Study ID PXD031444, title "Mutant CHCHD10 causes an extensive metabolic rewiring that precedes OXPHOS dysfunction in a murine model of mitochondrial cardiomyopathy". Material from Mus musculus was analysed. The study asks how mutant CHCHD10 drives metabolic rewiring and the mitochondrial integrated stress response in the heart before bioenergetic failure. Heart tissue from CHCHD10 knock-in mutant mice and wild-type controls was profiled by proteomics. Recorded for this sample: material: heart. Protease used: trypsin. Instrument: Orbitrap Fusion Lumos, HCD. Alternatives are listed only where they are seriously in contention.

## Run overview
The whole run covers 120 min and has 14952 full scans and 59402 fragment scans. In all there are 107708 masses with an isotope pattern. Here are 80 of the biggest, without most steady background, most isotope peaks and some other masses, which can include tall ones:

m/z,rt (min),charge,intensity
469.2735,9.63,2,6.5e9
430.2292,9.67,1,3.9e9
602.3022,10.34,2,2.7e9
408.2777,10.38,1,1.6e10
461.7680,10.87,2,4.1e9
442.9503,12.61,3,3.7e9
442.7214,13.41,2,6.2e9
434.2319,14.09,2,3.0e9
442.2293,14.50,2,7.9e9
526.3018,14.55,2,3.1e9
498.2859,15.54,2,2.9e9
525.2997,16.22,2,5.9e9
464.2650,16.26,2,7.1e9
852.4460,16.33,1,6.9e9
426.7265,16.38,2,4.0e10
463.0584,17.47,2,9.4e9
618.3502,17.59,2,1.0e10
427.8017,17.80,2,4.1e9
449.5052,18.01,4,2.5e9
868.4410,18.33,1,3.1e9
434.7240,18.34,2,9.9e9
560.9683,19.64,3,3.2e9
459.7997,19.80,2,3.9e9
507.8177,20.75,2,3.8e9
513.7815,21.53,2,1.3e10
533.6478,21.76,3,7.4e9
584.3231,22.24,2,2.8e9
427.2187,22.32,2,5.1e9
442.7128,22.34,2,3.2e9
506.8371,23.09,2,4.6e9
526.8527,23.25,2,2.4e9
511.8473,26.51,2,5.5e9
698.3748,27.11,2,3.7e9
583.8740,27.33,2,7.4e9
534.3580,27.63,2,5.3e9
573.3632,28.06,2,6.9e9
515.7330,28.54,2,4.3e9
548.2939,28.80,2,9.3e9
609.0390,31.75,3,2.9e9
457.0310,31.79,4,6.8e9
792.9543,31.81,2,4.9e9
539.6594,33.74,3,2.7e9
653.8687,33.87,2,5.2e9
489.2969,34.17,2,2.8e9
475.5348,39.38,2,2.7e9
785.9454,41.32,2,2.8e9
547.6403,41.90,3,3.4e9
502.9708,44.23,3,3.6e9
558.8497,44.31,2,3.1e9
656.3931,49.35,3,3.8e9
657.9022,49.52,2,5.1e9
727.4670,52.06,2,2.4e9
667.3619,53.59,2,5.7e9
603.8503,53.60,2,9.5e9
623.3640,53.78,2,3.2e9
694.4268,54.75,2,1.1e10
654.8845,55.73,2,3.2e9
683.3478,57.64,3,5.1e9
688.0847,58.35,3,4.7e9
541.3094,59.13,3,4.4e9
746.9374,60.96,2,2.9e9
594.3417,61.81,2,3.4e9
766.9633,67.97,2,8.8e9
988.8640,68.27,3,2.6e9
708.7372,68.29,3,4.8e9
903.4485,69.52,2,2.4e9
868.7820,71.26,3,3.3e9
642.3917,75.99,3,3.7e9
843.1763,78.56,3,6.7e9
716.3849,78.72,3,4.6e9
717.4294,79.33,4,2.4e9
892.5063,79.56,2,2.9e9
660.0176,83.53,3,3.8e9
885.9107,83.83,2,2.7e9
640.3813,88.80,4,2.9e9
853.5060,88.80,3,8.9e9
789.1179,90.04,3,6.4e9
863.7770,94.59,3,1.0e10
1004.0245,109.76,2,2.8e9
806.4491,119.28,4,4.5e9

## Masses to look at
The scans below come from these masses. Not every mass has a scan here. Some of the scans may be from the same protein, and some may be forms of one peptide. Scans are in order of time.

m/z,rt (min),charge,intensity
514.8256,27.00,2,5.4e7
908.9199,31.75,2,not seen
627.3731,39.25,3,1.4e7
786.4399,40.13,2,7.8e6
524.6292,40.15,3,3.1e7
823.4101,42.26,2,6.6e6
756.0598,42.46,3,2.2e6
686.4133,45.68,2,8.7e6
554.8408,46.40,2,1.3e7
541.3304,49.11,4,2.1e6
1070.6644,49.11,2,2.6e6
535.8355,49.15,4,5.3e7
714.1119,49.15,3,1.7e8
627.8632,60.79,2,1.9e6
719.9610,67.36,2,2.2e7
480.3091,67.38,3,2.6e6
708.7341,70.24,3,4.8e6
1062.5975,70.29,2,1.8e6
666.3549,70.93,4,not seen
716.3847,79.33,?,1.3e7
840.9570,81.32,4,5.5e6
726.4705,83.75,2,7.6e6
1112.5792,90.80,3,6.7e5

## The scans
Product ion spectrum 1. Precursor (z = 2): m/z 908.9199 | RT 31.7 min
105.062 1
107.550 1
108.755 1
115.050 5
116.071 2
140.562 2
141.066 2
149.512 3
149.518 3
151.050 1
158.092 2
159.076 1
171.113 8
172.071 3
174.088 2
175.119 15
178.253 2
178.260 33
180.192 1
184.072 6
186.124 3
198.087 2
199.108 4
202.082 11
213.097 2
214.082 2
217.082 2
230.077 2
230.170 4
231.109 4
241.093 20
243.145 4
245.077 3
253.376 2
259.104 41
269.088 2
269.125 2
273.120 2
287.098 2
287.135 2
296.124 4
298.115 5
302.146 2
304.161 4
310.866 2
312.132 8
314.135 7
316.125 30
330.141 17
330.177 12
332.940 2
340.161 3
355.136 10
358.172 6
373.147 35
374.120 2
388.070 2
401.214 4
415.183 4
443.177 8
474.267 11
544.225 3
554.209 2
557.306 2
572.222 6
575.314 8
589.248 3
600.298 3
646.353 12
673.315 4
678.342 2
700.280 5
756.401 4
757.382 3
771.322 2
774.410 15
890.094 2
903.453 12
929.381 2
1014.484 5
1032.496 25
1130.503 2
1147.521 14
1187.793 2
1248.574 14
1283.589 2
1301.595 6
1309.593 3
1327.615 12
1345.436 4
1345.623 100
Call: no peptide assigned

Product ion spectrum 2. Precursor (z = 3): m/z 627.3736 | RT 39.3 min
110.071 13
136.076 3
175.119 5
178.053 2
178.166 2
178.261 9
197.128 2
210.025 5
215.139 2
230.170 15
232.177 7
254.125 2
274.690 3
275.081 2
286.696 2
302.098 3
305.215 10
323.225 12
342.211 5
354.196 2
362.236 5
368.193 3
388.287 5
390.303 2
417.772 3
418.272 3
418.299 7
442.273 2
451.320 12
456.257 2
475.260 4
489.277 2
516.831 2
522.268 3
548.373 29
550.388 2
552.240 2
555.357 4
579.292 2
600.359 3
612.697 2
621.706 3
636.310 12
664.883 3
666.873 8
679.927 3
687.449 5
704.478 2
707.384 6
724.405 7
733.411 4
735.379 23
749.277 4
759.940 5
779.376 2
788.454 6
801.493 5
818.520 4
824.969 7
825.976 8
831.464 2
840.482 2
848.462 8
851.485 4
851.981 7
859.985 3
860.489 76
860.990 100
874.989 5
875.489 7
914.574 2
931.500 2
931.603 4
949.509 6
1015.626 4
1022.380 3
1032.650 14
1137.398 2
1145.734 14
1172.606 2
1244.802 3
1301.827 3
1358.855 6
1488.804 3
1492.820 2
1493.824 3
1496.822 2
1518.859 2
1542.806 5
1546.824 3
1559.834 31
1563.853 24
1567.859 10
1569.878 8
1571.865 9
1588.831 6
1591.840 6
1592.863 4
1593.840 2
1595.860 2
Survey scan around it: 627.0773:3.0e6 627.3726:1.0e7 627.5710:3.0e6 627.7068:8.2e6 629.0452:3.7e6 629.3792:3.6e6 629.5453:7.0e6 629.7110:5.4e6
Call: (tmtpro)-GC(cam)GGVITLNRPK(tmtpro)
P(correct): 99%
Annotated peaks: [(274.690, "y_2++"), (275.081, "C(cam)GG internal"), (305.215, "cleaved tag"), (362.236, "b_1"), (451.320, "y_1"), (516.831, "y_6++"), (522.268, "b_2"), (548.373, "y_2"), (579.292, "b_3"), (636.310, "b_4"), (666.873, "b_10++"), (679.927, "y_10++"), (687.449, "y_3-NH3"), (704.478, "y_3"), (707.384, "a_5"), (735.379, "b_5"), (759.940, "y_11++"), (801.493, "y_4-NH3"), (818.520, "y_4"), (848.462, "b_6"), (914.574, "y_5-NH3"), (931.500, "b_7-H2O"), (931.603, "y_5"), (949.509, "b_7"), (1015.626, "y_6-NH3"), (1032.650, "y_6"), (1145.734, "y_7"), (1244.802, "y_8"), (1301.827, "y_9"), (1358.855, "y_10")]

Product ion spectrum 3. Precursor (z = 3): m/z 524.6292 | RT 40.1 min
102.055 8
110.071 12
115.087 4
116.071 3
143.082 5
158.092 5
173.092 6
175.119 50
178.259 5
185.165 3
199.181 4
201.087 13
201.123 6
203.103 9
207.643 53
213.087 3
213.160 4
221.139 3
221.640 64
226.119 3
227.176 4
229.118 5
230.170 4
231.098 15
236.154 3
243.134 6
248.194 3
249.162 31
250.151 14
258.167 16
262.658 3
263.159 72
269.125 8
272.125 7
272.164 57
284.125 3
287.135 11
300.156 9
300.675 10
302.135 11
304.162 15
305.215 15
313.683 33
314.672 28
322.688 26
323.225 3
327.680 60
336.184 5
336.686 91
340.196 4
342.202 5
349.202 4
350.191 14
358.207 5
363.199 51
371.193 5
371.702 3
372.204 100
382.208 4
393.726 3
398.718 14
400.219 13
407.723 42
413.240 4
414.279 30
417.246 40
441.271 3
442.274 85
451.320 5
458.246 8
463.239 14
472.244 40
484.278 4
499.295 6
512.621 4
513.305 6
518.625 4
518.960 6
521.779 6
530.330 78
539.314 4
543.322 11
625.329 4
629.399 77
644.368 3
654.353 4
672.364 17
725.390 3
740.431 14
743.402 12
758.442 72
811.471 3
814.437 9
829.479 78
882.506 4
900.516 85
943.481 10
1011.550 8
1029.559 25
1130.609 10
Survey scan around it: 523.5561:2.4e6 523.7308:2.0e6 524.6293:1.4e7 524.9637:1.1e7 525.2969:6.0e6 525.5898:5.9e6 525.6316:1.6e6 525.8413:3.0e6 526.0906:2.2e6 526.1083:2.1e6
Call: (tmtpro)-HTEAAEVLLER
P(correct): 99%
Annotated peaks: [(102.055, "Imm-E"), (110.071, "Imm-H"), (115.087, "AA-CO internal"), (143.082, "AA internal"), (158.092, "y_1-NH3"), (173.092, "EA-CO internal"), (175.119, "y_1"), (185.165, "VL-CO internal"), (199.181, "LL-CO internal"), (201.087, "EA internal"), (201.123, "EV-CO internal"), (203.103, "TE-CO internal"), (213.087, "TE-H2O internal"), (213.160, "VL internal"), (221.640, "b_1++"), (227.176, "LL internal"), (229.118, "EV internal"), (231.098, "TE internal"), (243.134, "LE internal"), (263.159, "b_2-H2O++"), (272.125, "EAA internal"), (272.164, "b_2++"), (284.125, "TEA-H2O internal"), (287.135, "y_2-NH3"), (300.156, "AEV internal"), (302.135, "TEA internal"), (304.162, "y_2"), (305.215, "cleaved tag"), (327.680, "b_3-H2O++"), (336.686, "b_3++"), (342.202, "EVL internal"), (363.199, "b_4-H2O++"), (371.193, "AAEV internal"), (372.204, "b_4++"), (398.718, "b_5-H2O++"), (400.219, "y_3-NH3"), (407.723, "b_5++"), (413.240, "AEVL internal"), (414.279, "a_1"), (417.246, "y_3"), (442.274, "b_1"), (463.239, "b_6-H2O++"), (472.244, "b_6++"), (513.305, "y_4-NH3"), (518.625, "prec-H2O+++"), (518.960, "prec-H2O+++ isotope"), (521.779, "b_7++"), (530.330, "y_4"), (543.322, "b_2"), (629.399, "y_5"), (644.368, "a_3"), (654.353, "b_3-H2O"), (672.364, "b_3"), (725.390, "b_4-H2O"), (740.431, "y_6-H2O"), (743.402, "b_4"), (758.442, "y_6"), (811.471, "y_7-H2O"), (814.437, "b_5"), (829.479, "y_7"), (882.506, "y_8-H2O"), (900.516, "y_8"), (943.481, "b_6"), (1011.550, "y_9-H2O"), (1029.559, "y_9"), (1130.609, "y_10")]

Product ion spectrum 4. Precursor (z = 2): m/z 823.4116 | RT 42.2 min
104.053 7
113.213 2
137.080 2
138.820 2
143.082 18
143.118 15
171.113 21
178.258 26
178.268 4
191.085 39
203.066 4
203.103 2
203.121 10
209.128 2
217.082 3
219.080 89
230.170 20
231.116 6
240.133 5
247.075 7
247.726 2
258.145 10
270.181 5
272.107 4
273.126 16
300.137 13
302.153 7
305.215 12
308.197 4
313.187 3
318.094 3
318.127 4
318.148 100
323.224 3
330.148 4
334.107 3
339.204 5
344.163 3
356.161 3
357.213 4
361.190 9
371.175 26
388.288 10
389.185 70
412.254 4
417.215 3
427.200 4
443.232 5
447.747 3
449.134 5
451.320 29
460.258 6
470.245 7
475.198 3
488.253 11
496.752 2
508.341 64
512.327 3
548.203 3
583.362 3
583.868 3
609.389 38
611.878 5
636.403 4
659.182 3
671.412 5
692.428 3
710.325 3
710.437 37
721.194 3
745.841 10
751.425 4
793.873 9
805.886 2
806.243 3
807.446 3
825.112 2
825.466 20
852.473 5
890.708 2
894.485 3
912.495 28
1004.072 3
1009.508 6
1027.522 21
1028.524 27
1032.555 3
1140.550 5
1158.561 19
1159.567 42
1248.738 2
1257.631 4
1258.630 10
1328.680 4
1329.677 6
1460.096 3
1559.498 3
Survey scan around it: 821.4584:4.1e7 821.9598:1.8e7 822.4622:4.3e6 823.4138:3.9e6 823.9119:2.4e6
Call: SMVAVMDSDTTGK(tmtpro)
P(correct): 99%
Annotated peaks: [(104.053, "Imm-M"), (143.118, "VA-CO internal"), (171.113, "VA internal"), (191.085, "a_2"), (203.066, "DS internal"), (203.103, "TT internal"), (203.121, "MV-CO internal"), (217.082, "DT internal"), (219.080, "b_2"), (231.116, "MV internal"), (247.075, "MD internal"), (270.181, "VAV internal"), (300.137, "b_3-H2O"), (302.153, "MVA internal"), (305.215, "cleaved tag"), (318.094, "DSD internal"), (318.127, "DTT internal"), (318.148, "b_3"), (334.107, "MDS internal"), (361.190, "a_4"), (371.175, "b_4-H2O"), (389.185, "b_4"), (447.747, "y_6-H2O++"), (449.134, "MDSD internal"), (451.320, "y_1"), (460.258, "a_5"), (470.245, "b_5-H2O"), (488.253, "b_5"), (508.341, "y_2"), (609.389, "y_3"), (692.428, "y_4-H2O"), (710.437, "y_4"), (807.446, "y_5-H2O"), (825.466, "y_5"), (894.485, "y_6-H2O"), (912.495, "y_6"), (1009.508, "y_7-H2O"), (1027.522, "y_7"), (1028.524, "y_7 isotope"), (1140.550, "y_8-H2O"), (1158.561, "y_8"), (1257.631, "y_9"), (1328.680, "y_10"), (1329.677, "y_10 isotope")]

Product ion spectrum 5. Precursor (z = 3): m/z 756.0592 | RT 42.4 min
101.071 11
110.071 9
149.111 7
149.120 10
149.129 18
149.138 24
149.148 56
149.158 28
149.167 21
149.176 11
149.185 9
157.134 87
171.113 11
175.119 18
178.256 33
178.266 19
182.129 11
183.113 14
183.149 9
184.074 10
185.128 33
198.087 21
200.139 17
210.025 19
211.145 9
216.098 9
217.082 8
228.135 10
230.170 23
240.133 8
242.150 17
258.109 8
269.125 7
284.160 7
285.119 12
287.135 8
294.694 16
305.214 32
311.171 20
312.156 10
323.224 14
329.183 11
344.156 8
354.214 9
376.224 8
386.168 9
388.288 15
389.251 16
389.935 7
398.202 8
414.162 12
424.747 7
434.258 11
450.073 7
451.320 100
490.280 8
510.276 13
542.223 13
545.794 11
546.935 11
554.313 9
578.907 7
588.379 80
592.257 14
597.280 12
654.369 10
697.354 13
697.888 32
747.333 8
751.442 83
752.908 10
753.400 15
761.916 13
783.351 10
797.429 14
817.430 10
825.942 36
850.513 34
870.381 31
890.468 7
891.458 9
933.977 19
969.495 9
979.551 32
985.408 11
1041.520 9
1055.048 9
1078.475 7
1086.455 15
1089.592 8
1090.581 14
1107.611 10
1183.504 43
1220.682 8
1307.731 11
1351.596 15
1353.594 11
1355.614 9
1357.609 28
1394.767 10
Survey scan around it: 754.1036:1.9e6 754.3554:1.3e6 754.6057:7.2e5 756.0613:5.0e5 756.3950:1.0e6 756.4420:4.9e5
Call: AIGSASEGAQSSLQEVYHK(tmtpro)
P(correct): 99%
Annotated peaks: [(101.071, "Imm-Q"), (110.071, "Imm-H"), (157.134, "a_2"), (171.113, "IG internal"), (185.128, "b_2"), (198.087, "QS-H2O internal"), (216.098, "QS internal"), (217.082, "SE internal"), (242.150, "b_3"), (258.109, "QE internal"), (269.125, "AQS-H2O internal"), (287.135, "AQS internal"), (294.694, "y_2++"), (305.214, "cleaved tag"), (311.171, "b_4-H2O"), (329.183, "b_4"), (344.156, "GAQS internal"), (376.224, "y_3++"), (386.168, "EGAQ internal"), (451.320, "y_1"), (490.280, "y_5++"), (545.794, "y_6-NH3++"), (554.313, "y_6++"), (588.379, "y_2"), (654.369, "y_8++"), (697.888, "y_9++"), (751.442, "y_3"), (752.908, "y_10-H2O++"), (753.400, "y_10-NH3++"), (761.916, "y_10++"), (797.429, "y_11++"), (817.430, "y_12-NH3++"), (825.942, "y_12++"), (850.513, "y_4"), (890.468, "y_13++"), (933.977, "y_14++"), (969.495, "y_15++"), (979.551, "y_5"), (1041.520, "y_17++"), (1089.592, "y_6-H2O"), (1090.581, "y_6-NH3"), (1107.611, "y_6"), (1220.682, "y_7"), (1307.731, "y_8"), (1394.767, "y_9")]

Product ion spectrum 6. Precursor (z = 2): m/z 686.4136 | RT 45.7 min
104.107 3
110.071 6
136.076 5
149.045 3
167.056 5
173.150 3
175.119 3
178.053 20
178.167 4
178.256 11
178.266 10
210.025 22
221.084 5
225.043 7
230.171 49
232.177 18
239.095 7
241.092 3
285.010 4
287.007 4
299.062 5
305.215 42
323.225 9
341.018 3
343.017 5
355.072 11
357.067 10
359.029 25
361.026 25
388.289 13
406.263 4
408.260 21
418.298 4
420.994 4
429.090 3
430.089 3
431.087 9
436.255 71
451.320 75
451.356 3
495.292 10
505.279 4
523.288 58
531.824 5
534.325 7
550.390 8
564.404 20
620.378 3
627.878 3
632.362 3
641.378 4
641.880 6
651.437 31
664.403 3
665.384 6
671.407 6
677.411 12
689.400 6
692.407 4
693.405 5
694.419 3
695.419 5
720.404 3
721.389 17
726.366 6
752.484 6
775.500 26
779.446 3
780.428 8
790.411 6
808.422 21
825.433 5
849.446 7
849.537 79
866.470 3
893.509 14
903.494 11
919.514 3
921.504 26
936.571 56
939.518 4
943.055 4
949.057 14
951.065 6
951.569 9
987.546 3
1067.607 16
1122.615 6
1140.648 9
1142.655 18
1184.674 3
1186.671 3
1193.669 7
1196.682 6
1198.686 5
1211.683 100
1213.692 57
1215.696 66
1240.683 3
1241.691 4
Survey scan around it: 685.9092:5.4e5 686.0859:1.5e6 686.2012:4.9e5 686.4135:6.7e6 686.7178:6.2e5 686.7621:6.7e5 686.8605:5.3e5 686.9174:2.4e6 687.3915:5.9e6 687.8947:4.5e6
Call: (tmtpro)-MSPTSLK(tmtpro)
P(correct): 99%
Annotated peaks: [(305.215, "cleaved tag"), (408.260, "a_1"), (436.255, "b_1"), (451.320, "y_1"), (495.292, "a_2"), (505.279, "b_2-H2O"), (523.288, "b_2"), (564.404, "y_2"), (651.437, "y_3"), (677.411, "prec-H2O++"), (721.389, "b_4"), (752.484, "y_4"), (780.428, "a_5"), (790.411, "b_5-H2O"), (808.422, "b_5"), (849.537, "y_5"), (893.509, "a_6"), (903.494, "b_6-H2O"), (921.504, "b_6"), (936.571, "y_6")]

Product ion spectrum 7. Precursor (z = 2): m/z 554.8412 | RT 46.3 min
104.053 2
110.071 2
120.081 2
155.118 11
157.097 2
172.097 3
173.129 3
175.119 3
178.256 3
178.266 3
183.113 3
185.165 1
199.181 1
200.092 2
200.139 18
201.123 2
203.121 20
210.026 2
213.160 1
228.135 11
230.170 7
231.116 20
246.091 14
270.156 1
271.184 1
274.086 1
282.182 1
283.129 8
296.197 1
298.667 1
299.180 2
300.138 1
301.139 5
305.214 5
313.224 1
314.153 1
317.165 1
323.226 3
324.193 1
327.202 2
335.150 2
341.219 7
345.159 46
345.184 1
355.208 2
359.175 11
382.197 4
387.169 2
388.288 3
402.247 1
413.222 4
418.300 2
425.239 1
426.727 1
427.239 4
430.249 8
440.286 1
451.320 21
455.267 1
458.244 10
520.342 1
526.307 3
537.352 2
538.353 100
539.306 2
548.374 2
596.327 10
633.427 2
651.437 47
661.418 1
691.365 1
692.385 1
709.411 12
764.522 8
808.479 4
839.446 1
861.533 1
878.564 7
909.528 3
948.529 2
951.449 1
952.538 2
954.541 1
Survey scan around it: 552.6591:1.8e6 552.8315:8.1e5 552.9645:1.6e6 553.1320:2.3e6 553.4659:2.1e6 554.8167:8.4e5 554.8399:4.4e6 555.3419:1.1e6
Call: VMNLISK(tmtpro)
P(correct): 95%
Annotated peaks: [(104.053, "Imm-M"), (173.129, "IS-CO internal"), (183.113, "IS-H2O internal"), (200.139, "NL-CO internal"), (201.123, "IS internal"), (203.121, "a_2"), (228.135, "NL internal"), (231.116, "b_2"), (246.091, "MN internal"), (305.214, "cleaved tag"), (317.165, "a_3"), (341.219, "NLI internal"), (345.159, "b_3"), (359.175, "MNL internal"), (430.249, "a_4"), (451.320, "y_1"), (458.244, "b_4"), (520.342, "y_2-H2O"), (538.353, "y_2"), (633.427, "y_3-H2O"), (651.437, "y_3"), (764.522, "y_4"), (861.533, "y_5-NH3"), (878.564, "y_5")]

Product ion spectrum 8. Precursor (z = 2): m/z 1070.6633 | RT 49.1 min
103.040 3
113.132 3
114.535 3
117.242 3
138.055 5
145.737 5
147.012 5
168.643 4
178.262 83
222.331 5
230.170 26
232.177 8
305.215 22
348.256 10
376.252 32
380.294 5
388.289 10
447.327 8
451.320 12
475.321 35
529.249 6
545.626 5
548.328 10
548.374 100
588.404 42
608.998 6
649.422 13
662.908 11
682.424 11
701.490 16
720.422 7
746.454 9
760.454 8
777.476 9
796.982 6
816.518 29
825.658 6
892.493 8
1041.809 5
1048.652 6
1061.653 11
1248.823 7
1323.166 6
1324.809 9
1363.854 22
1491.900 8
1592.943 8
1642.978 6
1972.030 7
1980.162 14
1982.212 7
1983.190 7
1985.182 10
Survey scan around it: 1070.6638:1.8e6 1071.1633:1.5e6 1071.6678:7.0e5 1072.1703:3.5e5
Call: (tmtpro)-AVLIDK(tmtpro)DQTPK(tmtpro)
P(correct): 99%
Annotated peaks: [(305.215, "cleaved tag"), (348.256, "a_1"), (376.252, "b_1"), (447.327, "a_2"), (451.320, "y_1"), (475.321, "b_2"), (548.374, "y_2"), (588.404, "b_3"), (649.422, "y_3"), (662.908, "y_6++"), (682.424, "b_7++"), (701.490, "b_4"), (720.422, "y_7++"), (746.454, "b_8++"), (760.454, "y_4-NH3"), (777.476, "y_4"), (796.982, "b_9++"), (816.518, "b_5"), (1061.653, "prec-H2O++"), (1248.823, "b_6"), (1324.809, "y_6"), (1363.854, "b_7"), (1491.900, "b_8"), (1592.943, "b_9")]

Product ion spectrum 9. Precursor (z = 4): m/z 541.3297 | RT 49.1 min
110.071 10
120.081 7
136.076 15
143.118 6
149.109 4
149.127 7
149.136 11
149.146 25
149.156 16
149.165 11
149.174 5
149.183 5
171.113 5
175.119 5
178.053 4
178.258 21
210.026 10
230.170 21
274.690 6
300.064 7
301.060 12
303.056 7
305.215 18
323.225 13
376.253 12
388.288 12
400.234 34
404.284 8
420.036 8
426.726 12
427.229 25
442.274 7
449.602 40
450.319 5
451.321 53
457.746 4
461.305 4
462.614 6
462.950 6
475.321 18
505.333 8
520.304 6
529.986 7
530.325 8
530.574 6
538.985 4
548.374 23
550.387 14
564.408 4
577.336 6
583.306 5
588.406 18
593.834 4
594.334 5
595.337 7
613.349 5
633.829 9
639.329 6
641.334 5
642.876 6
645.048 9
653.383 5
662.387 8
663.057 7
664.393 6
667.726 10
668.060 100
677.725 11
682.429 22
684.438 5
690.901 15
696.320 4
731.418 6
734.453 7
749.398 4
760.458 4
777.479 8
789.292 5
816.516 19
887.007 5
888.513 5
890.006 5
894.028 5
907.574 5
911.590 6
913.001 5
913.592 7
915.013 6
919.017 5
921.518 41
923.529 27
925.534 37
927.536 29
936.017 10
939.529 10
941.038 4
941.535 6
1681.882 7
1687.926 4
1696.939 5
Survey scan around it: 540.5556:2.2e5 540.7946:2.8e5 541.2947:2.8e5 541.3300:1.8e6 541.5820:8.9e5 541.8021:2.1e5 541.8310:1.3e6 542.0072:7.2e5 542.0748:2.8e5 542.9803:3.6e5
Against scan 8, the neutral mass is about 21.98 Da heavier. Shared peaks include scan 8's b_1, b_2, b_3, b_5, y_1, y_2 and y_4. Moved by the same mass, divided by the ion's charge: that scan's y_7++ to 731.418.
Call: (tmtpro)-AVLIDK(tmtpro)DQTPK(tmtpro) and a sodium ion in place of a proton (+21.982 Da), position not fixed by the fragments
P(correct): 90%
Annotated peaks: [(274.690, "y_2++"), (305.215, "cleaved tag"), (376.253, "b_1"), (449.602, "y_6+++"), (451.321, "y_1"), (457.746, "y_5++"), (475.321, "b_2"), (548.374, "y_2"), (588.406, "b_3"), (731.418, "y_7++"), (760.458, "y_4-NH3"), (777.479, "y_4"), (816.516, "b_5"), (894.028, "y_10++")]

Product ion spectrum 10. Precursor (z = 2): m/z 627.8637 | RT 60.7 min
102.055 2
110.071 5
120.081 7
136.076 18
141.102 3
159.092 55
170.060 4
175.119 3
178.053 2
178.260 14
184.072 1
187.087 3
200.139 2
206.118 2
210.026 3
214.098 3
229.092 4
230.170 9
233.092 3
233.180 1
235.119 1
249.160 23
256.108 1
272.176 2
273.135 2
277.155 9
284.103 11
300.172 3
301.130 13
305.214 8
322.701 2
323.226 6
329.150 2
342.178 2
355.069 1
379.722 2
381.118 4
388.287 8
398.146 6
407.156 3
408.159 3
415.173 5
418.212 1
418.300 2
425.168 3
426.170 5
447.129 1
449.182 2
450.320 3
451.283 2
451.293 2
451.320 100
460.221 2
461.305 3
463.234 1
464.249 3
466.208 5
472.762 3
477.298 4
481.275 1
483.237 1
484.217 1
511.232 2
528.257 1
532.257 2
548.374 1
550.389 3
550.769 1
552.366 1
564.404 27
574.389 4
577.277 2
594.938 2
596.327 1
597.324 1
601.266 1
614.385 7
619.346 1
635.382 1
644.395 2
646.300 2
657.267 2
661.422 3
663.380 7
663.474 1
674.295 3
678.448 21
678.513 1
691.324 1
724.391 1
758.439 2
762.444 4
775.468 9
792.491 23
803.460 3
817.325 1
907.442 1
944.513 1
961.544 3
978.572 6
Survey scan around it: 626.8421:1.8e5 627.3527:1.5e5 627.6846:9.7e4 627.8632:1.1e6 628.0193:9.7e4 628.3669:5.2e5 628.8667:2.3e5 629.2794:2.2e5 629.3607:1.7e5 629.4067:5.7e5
Call: YLWNNIK(tmtpro)
P(correct): 95%
Annotated peaks: [(136.076, "Imm-Y"), (159.092, "Imm-W"), (229.092, "NN internal"), (249.160, "a_2"), (272.176, "LW-CO internal"), (273.135, "WN-CO internal"), (277.155, "b_2"), (300.172, "LW internal"), (301.130, "WN internal"), (305.214, "cleaved tag"), (342.178, "NNI internal"), (415.173, "WNN internal"), (451.320, "y_1"), (463.234, "b_3"), (481.275, "y_5-NH3++"), (528.257, "LWNN internal"), (564.404, "y_2"), (577.277, "b_4"), (619.346, "prec-NH3++"), (661.422, "y_3-NH3"), (674.295, "b_5-NH3"), (678.448, "y_3"), (691.324, "b_5"), (775.468, "y_4-NH3"), (792.491, "y_4"), (961.544, "y_5-NH3"), (978.572, "y_5")]

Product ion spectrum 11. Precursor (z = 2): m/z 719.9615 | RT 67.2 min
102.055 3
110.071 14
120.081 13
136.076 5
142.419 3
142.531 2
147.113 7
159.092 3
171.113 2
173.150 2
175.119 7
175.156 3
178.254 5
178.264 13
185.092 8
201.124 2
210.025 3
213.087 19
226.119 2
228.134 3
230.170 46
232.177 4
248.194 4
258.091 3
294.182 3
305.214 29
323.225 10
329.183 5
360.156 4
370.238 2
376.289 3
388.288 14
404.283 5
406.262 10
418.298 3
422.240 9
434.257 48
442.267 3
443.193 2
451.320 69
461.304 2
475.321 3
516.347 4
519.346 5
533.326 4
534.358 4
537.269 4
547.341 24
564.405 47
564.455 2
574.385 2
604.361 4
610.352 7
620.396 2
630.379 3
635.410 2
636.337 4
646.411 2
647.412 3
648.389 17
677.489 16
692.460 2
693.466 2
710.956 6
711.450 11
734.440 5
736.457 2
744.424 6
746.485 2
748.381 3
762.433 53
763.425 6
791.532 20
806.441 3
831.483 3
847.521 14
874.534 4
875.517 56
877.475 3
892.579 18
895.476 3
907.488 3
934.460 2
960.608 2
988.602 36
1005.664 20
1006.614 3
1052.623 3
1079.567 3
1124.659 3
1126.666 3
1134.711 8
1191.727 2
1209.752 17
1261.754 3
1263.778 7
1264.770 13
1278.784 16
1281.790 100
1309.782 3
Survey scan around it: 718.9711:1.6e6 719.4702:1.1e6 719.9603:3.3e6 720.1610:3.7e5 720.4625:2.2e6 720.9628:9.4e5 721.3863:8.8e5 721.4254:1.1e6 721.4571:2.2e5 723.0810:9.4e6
Call: (tmtpro)-ELTNILK(tmtpro)
P(correct): 95%
Annotated peaks: [(102.055, "Imm-E"), (228.134, "NI internal"), (305.214, "cleaved tag"), (329.183, "LTN internal"), (406.262, "a_1"), (434.257, "b_1"), (442.267, "LTNI internal"), (451.320, "y_1"), (519.346, "a_2"), (547.341, "b_2"), (564.405, "y_2"), (620.396, "a_3"), (630.379, "b_3-H2O"), (648.389, "b_3"), (677.489, "y_3"), (710.956, "prec-H2O++"), (711.450, "prec-NH3++"), (734.440, "a_4"), (744.424, "b_4-H2O"), (762.433, "b_4"), (791.532, "y_4"), (847.521, "a_5"), (875.517, "b_5"), (892.579, "y_5"), (960.608, "a_6"), (988.602, "b_6"), (1005.664, "y_6")]

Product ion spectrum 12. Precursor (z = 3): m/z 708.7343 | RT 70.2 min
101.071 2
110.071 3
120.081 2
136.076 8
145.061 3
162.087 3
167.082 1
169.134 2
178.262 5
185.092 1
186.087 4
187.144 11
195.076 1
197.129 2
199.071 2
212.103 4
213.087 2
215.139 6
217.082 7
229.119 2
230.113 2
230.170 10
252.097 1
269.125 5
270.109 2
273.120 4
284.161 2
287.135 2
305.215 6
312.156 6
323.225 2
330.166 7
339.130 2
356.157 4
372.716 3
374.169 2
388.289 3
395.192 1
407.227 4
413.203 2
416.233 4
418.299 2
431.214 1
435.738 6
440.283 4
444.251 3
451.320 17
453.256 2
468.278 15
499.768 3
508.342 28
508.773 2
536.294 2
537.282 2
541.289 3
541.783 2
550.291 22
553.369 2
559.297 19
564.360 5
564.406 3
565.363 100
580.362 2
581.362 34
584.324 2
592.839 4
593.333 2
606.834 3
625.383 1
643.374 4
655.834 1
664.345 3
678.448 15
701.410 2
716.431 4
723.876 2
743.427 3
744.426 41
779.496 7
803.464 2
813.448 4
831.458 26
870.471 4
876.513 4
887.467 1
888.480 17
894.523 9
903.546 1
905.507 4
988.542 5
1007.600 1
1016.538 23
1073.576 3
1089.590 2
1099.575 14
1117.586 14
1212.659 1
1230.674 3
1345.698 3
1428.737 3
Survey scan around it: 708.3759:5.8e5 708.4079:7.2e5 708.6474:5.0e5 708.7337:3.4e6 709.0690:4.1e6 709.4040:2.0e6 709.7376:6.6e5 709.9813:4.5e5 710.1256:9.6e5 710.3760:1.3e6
Call: (tmtpro)-YLYSGQTLDTLGGK(tmtpro)
P(correct): 99%
Annotated peaks: [(101.071, "Imm-Q"), (136.076, "Imm-Y"), (145.061, "SG internal"), (186.087, "GQ internal"), (187.144, "TL-CO internal"), (197.129, "TL-H2O internal"), (199.071, "DT-H2O internal"), (212.103, "QT-H2O internal"), (215.139, "TL internal"), (217.082, "DT internal"), (229.119, "LD internal"), (230.113, "QT internal"), (269.125, "GQT-H2O internal"), (273.120, "SGQ internal"), (287.135, "GQT internal"), (305.215, "cleaved tag"), (312.156, "TLD-H2O internal"), (330.166, "TLD internal"), (374.169, "SGQT internal"), (431.214, "TLDT internal"), (440.283, "a_1"), (451.320, "y_1"), (468.278, "b_1"), (508.342, "y_2"), (553.369, "a_2"), (565.363, "y_3"), (581.362, "b_2"), (678.448, "y_4"), (716.431, "a_3"), (744.426, "b_3"), (779.496, "y_5"), (803.464, "a_4"), (813.448, "b_4-H2O"), (831.458, "b_4"), (870.471, "b_5-H2O"), (876.513, "y_6-H2O"), (888.480, "b_5"), (894.523, "y_6"), (988.542, "a_6"), (1007.600, "y_7"), (1016.538, "b_6"), (1089.590, "a_7"), (1099.575, "b_7-H2O"), (1117.586, "b_7"), (1212.659, "b_8-H2O"), (1230.674, "b_8"), (1345.698, "b_9"), (1428.737, "b_10-H2O")]

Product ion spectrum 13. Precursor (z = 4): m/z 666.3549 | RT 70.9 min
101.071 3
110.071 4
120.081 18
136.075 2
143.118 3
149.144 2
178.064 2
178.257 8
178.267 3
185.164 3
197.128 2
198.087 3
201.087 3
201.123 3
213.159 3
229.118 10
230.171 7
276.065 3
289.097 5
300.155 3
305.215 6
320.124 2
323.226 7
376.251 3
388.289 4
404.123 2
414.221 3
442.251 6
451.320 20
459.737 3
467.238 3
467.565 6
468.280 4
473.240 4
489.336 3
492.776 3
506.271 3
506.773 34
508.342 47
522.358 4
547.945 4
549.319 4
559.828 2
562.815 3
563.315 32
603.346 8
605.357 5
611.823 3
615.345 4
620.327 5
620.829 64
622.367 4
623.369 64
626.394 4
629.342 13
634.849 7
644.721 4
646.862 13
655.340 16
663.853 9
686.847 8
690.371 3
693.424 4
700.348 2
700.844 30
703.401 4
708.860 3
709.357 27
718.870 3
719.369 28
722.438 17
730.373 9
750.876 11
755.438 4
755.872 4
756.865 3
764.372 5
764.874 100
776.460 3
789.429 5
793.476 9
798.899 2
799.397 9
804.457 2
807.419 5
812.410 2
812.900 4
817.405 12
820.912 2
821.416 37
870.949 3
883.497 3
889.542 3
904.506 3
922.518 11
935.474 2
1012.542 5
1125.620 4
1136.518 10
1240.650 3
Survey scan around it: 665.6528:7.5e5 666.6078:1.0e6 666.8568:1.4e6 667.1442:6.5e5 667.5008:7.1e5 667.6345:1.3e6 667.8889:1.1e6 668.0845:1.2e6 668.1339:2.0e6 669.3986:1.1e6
Call: (tmtpro)-ALHEQEIDC(cam)QLVEAVDGK(tmtpro)
P(correct): 99%
Annotated peaks: [(101.071, "Imm-Q"), (110.071, "Imm-H"), (185.164, "LV-CO internal"), (201.087, "EA internal"), (201.123, "ID-CO internal"), (213.159, "LV internal"), (229.118, "ID internal"), (276.065, "DC(cam) internal"), (289.097, "C(cam)Q internal"), (300.155, "VEA internal"), (305.215, "cleaved tag"), (376.251, "b_1"), (404.123, "DC(cam)Q internal"), (442.251, "b_5++"), (451.320, "y_1"), (489.336, "b_2"), (506.773, "b_6++"), (508.342, "y_2"), (563.315, "b_7++"), (605.357, "y_3-H2O"), (611.823, "b_8-H2O++"), (620.829, "b_8++"), (623.369, "y_3"), (626.394, "b_3"), (700.844, "b_9++"), (722.438, "y_4"), (755.438, "b_4"), (755.872, "b_10-H2O++"), (764.874, "b_10++"), (793.476, "y_5"), (812.410, "b_11-H2O++"), (812.900, "b_11-NH3++"), (821.416, "b_11++"), (870.949, "b_12++"), (883.497, "b_5"), (904.506, "y_6-H2O"), (922.518, "y_6"), (935.474, "b_13++"), (1012.542, "b_6"), (1125.620, "b_7"), (1240.650, "b_8")]

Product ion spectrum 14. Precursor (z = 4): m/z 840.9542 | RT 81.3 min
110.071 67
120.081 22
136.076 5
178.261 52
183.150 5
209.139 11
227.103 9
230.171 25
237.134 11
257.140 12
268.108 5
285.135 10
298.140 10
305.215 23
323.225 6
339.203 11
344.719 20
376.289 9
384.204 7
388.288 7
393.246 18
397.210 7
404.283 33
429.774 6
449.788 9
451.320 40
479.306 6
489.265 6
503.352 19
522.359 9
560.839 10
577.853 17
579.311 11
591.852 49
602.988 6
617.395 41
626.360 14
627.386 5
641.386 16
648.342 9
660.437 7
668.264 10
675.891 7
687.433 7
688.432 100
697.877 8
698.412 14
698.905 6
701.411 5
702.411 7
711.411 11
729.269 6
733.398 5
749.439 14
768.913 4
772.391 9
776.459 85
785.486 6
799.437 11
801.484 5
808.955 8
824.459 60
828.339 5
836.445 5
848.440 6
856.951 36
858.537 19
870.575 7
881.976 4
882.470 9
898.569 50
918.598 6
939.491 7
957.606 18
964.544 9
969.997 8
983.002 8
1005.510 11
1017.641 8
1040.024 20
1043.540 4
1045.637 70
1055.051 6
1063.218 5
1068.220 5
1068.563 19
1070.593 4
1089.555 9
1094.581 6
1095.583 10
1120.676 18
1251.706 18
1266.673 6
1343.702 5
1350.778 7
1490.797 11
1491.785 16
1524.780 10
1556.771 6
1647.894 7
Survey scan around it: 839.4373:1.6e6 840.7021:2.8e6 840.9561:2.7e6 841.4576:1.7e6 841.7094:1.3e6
Call: (tmtpro)-AAQHQANQAAVAAQAAAAAATVMTQSTAK(tmtpro)
P(correct): 45%
Annotated peaks: [(110.071, "Imm-H"), (305.215, "cleaved tag"), (451.320, "y_1"), (522.359, "y_2"), (648.342, "b_10++"), (697.877, "b_11++"), (733.398, "b_12++"), (768.913, "b_13++"), (836.445, "prec-H2O++++"), (939.491, "b_17++"), (1070.593, "y_7"), (1095.583, "y_21-H2O++")]

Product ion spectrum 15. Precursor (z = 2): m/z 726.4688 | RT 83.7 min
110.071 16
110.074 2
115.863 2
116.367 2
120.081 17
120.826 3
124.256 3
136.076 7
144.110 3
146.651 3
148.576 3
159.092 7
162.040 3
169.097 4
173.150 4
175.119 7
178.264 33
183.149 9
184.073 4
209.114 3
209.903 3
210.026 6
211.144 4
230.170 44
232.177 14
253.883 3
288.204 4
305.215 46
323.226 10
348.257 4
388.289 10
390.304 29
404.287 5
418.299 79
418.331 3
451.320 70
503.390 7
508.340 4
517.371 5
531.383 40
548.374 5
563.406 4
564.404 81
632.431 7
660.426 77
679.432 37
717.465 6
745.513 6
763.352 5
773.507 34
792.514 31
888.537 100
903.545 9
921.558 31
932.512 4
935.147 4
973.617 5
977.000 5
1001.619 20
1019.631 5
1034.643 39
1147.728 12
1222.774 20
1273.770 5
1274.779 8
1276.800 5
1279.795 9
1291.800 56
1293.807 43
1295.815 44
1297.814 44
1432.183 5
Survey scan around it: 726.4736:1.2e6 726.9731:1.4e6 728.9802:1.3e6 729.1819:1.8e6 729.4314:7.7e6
Call: (tmtpro)-LLEIDLK(tmtpro)
P(correct): 99%
Annotated peaks: [(305.215, "cleaved tag"), (390.304, "a_1"), (418.299, "b_1"), (451.320, "y_1"), (503.390, "a_2"), (531.383, "b_2"), (564.404, "y_2"), (632.431, "a_3"), (660.426, "b_3"), (679.432, "y_3"), (717.465, "prec-H2O++"), (745.513, "a_4"), (773.507, "b_4"), (792.514, "y_4"), (888.537, "b_5"), (903.545, "y_5-H2O"), (921.558, "y_5"), (1001.619, "b_6"), (1034.643, "y_6")]

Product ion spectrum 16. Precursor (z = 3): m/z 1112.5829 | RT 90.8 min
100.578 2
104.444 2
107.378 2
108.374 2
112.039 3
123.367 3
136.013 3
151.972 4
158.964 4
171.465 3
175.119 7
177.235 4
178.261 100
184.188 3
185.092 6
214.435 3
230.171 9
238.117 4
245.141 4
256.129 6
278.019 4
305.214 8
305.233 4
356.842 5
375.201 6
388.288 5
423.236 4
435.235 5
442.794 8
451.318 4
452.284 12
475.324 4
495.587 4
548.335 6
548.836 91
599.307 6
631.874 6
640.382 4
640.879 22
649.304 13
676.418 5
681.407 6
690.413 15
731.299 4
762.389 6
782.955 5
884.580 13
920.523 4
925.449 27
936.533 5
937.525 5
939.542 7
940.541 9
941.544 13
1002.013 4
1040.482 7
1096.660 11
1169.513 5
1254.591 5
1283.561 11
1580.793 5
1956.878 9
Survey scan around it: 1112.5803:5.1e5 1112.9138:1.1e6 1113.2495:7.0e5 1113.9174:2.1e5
Call: (tmtpro)-FK(tmtpro)PDPSVPSAFSALNEDYIGSGWSR
P(correct): 99%
Annotated peaks: [(175.119, "y_1"), (185.092, "PS internal"), (238.117, "PSA-H2O internal"), (256.129, "PSA internal"), (305.214, "cleaved tag"), (442.794, "b_2++"), (452.284, "b_1"), (548.836, "b_4++"), (631.874, "b_6-H2O++"), (640.879, "b_6++"), (649.304, "y_6"), (681.407, "b_7-H2O++"), (690.413, "b_7++"), (762.389, "y_7"), (884.580, "b_2"), (925.449, "y_8"), (1040.482, "y_9"), (1096.660, "b_4"), (1169.513, "y_10"), (1283.561, "y_11"), (1956.878, "y_18")]

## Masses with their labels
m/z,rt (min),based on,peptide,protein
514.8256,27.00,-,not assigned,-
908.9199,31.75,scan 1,not assigned,-
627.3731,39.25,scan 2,(tmtpro)-GC(cam)GGVITLNRPK(tmtpro),Hibch
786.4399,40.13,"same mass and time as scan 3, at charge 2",(tmtpro)-HTEAAEVLLER,Hibch
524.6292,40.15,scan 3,(tmtpro)-HTEAAEVLLER,Hibch
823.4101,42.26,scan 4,SMVAVMDSDTTGK(tmtpro),Capns1
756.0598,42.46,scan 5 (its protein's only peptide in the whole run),AIGSASEGAQSSLQEVYHK(tmtpro),Psma5 (rests on one peptide)
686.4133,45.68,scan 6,(tmtpro)-MSPTSLK(tmtpro),Hibch
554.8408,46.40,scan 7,VMNLISK(tmtpro),St13
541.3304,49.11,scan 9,(tmtpro)-AVLIDK(tmtpro)DQTPK(tmtpro) with a sodium ion in place of a proton (+21.982 Da); the site is not settled,Hibch
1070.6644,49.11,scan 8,(tmtpro)-AVLIDK(tmtpro)DQTPK(tmtpro),Hibch
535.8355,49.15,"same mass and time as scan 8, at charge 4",(tmtpro)-AVLIDK(tmtpro)DQTPK(tmtpro),Hibch
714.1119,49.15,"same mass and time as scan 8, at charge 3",(tmtpro)-AVLIDK(tmtpro)DQTPK(tmtpro),Hibch
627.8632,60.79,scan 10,YLWNNIK(tmtpro),Capns1 (or a close relative)
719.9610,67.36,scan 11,(tmtpro)-ELTNILK(tmtpro),Tgfbi (or a close relative)
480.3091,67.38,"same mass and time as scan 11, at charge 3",(tmtpro)-ELTNILK(tmtpro),Tgfbi (or a close relative)
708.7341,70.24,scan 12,(tmtpro)-YLYSGQTLDTLGGK(tmtpro),Tgfbi
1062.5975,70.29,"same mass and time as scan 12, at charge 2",(tmtpro)-YLYSGQTLDTLGGK(tmtpro),Tgfbi
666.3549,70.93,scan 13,(tmtpro)-ALHEQEIDC(cam)QLVEAVDGK(tmtpro),Colgalt1
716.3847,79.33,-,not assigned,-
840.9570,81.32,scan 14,(tmtpro)-AAQHQANQAAVAAQAAAAAATVMTQSTAK(tmtpro) (only a guess),"Mbnl2, if the peptide is right"
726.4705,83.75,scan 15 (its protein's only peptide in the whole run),(tmtpro)-LLEIDLK(tmtpro),Srsf6 (rests on one peptide)
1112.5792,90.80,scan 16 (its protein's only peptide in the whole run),(tmtpro)-FK(tmtpro)PDPSVPSAFSALNEDYIGSGWSR,Exog (rests on one peptide)

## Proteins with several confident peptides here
- Scans 2, 3, 6, 8 and 9: 4 peptides of 3-hydroxyisobutyryl-CoA hydrolase, mitochondrial (Hibch, Q8QZS1). These scans cover residues 31-41, 43-54, 301-307 and 347-357 of its 385 residues.
- Scans 4 and 10: 2 peptides of Calpain small subunit 1 (Capns1, O88456). These scans cover residues 146-158 and 166-172 of its 268 residues. 1 of the peptides could also come from a close relative.
- Scans 11 and 12: 2 peptides of Transforming growth factor-beta-induced protein ig-h3 (Tgfbi, P82198). These scans cover residues 448-461 and 564-570 of its 683 residues. 1 of the peptides could also come from a close relative.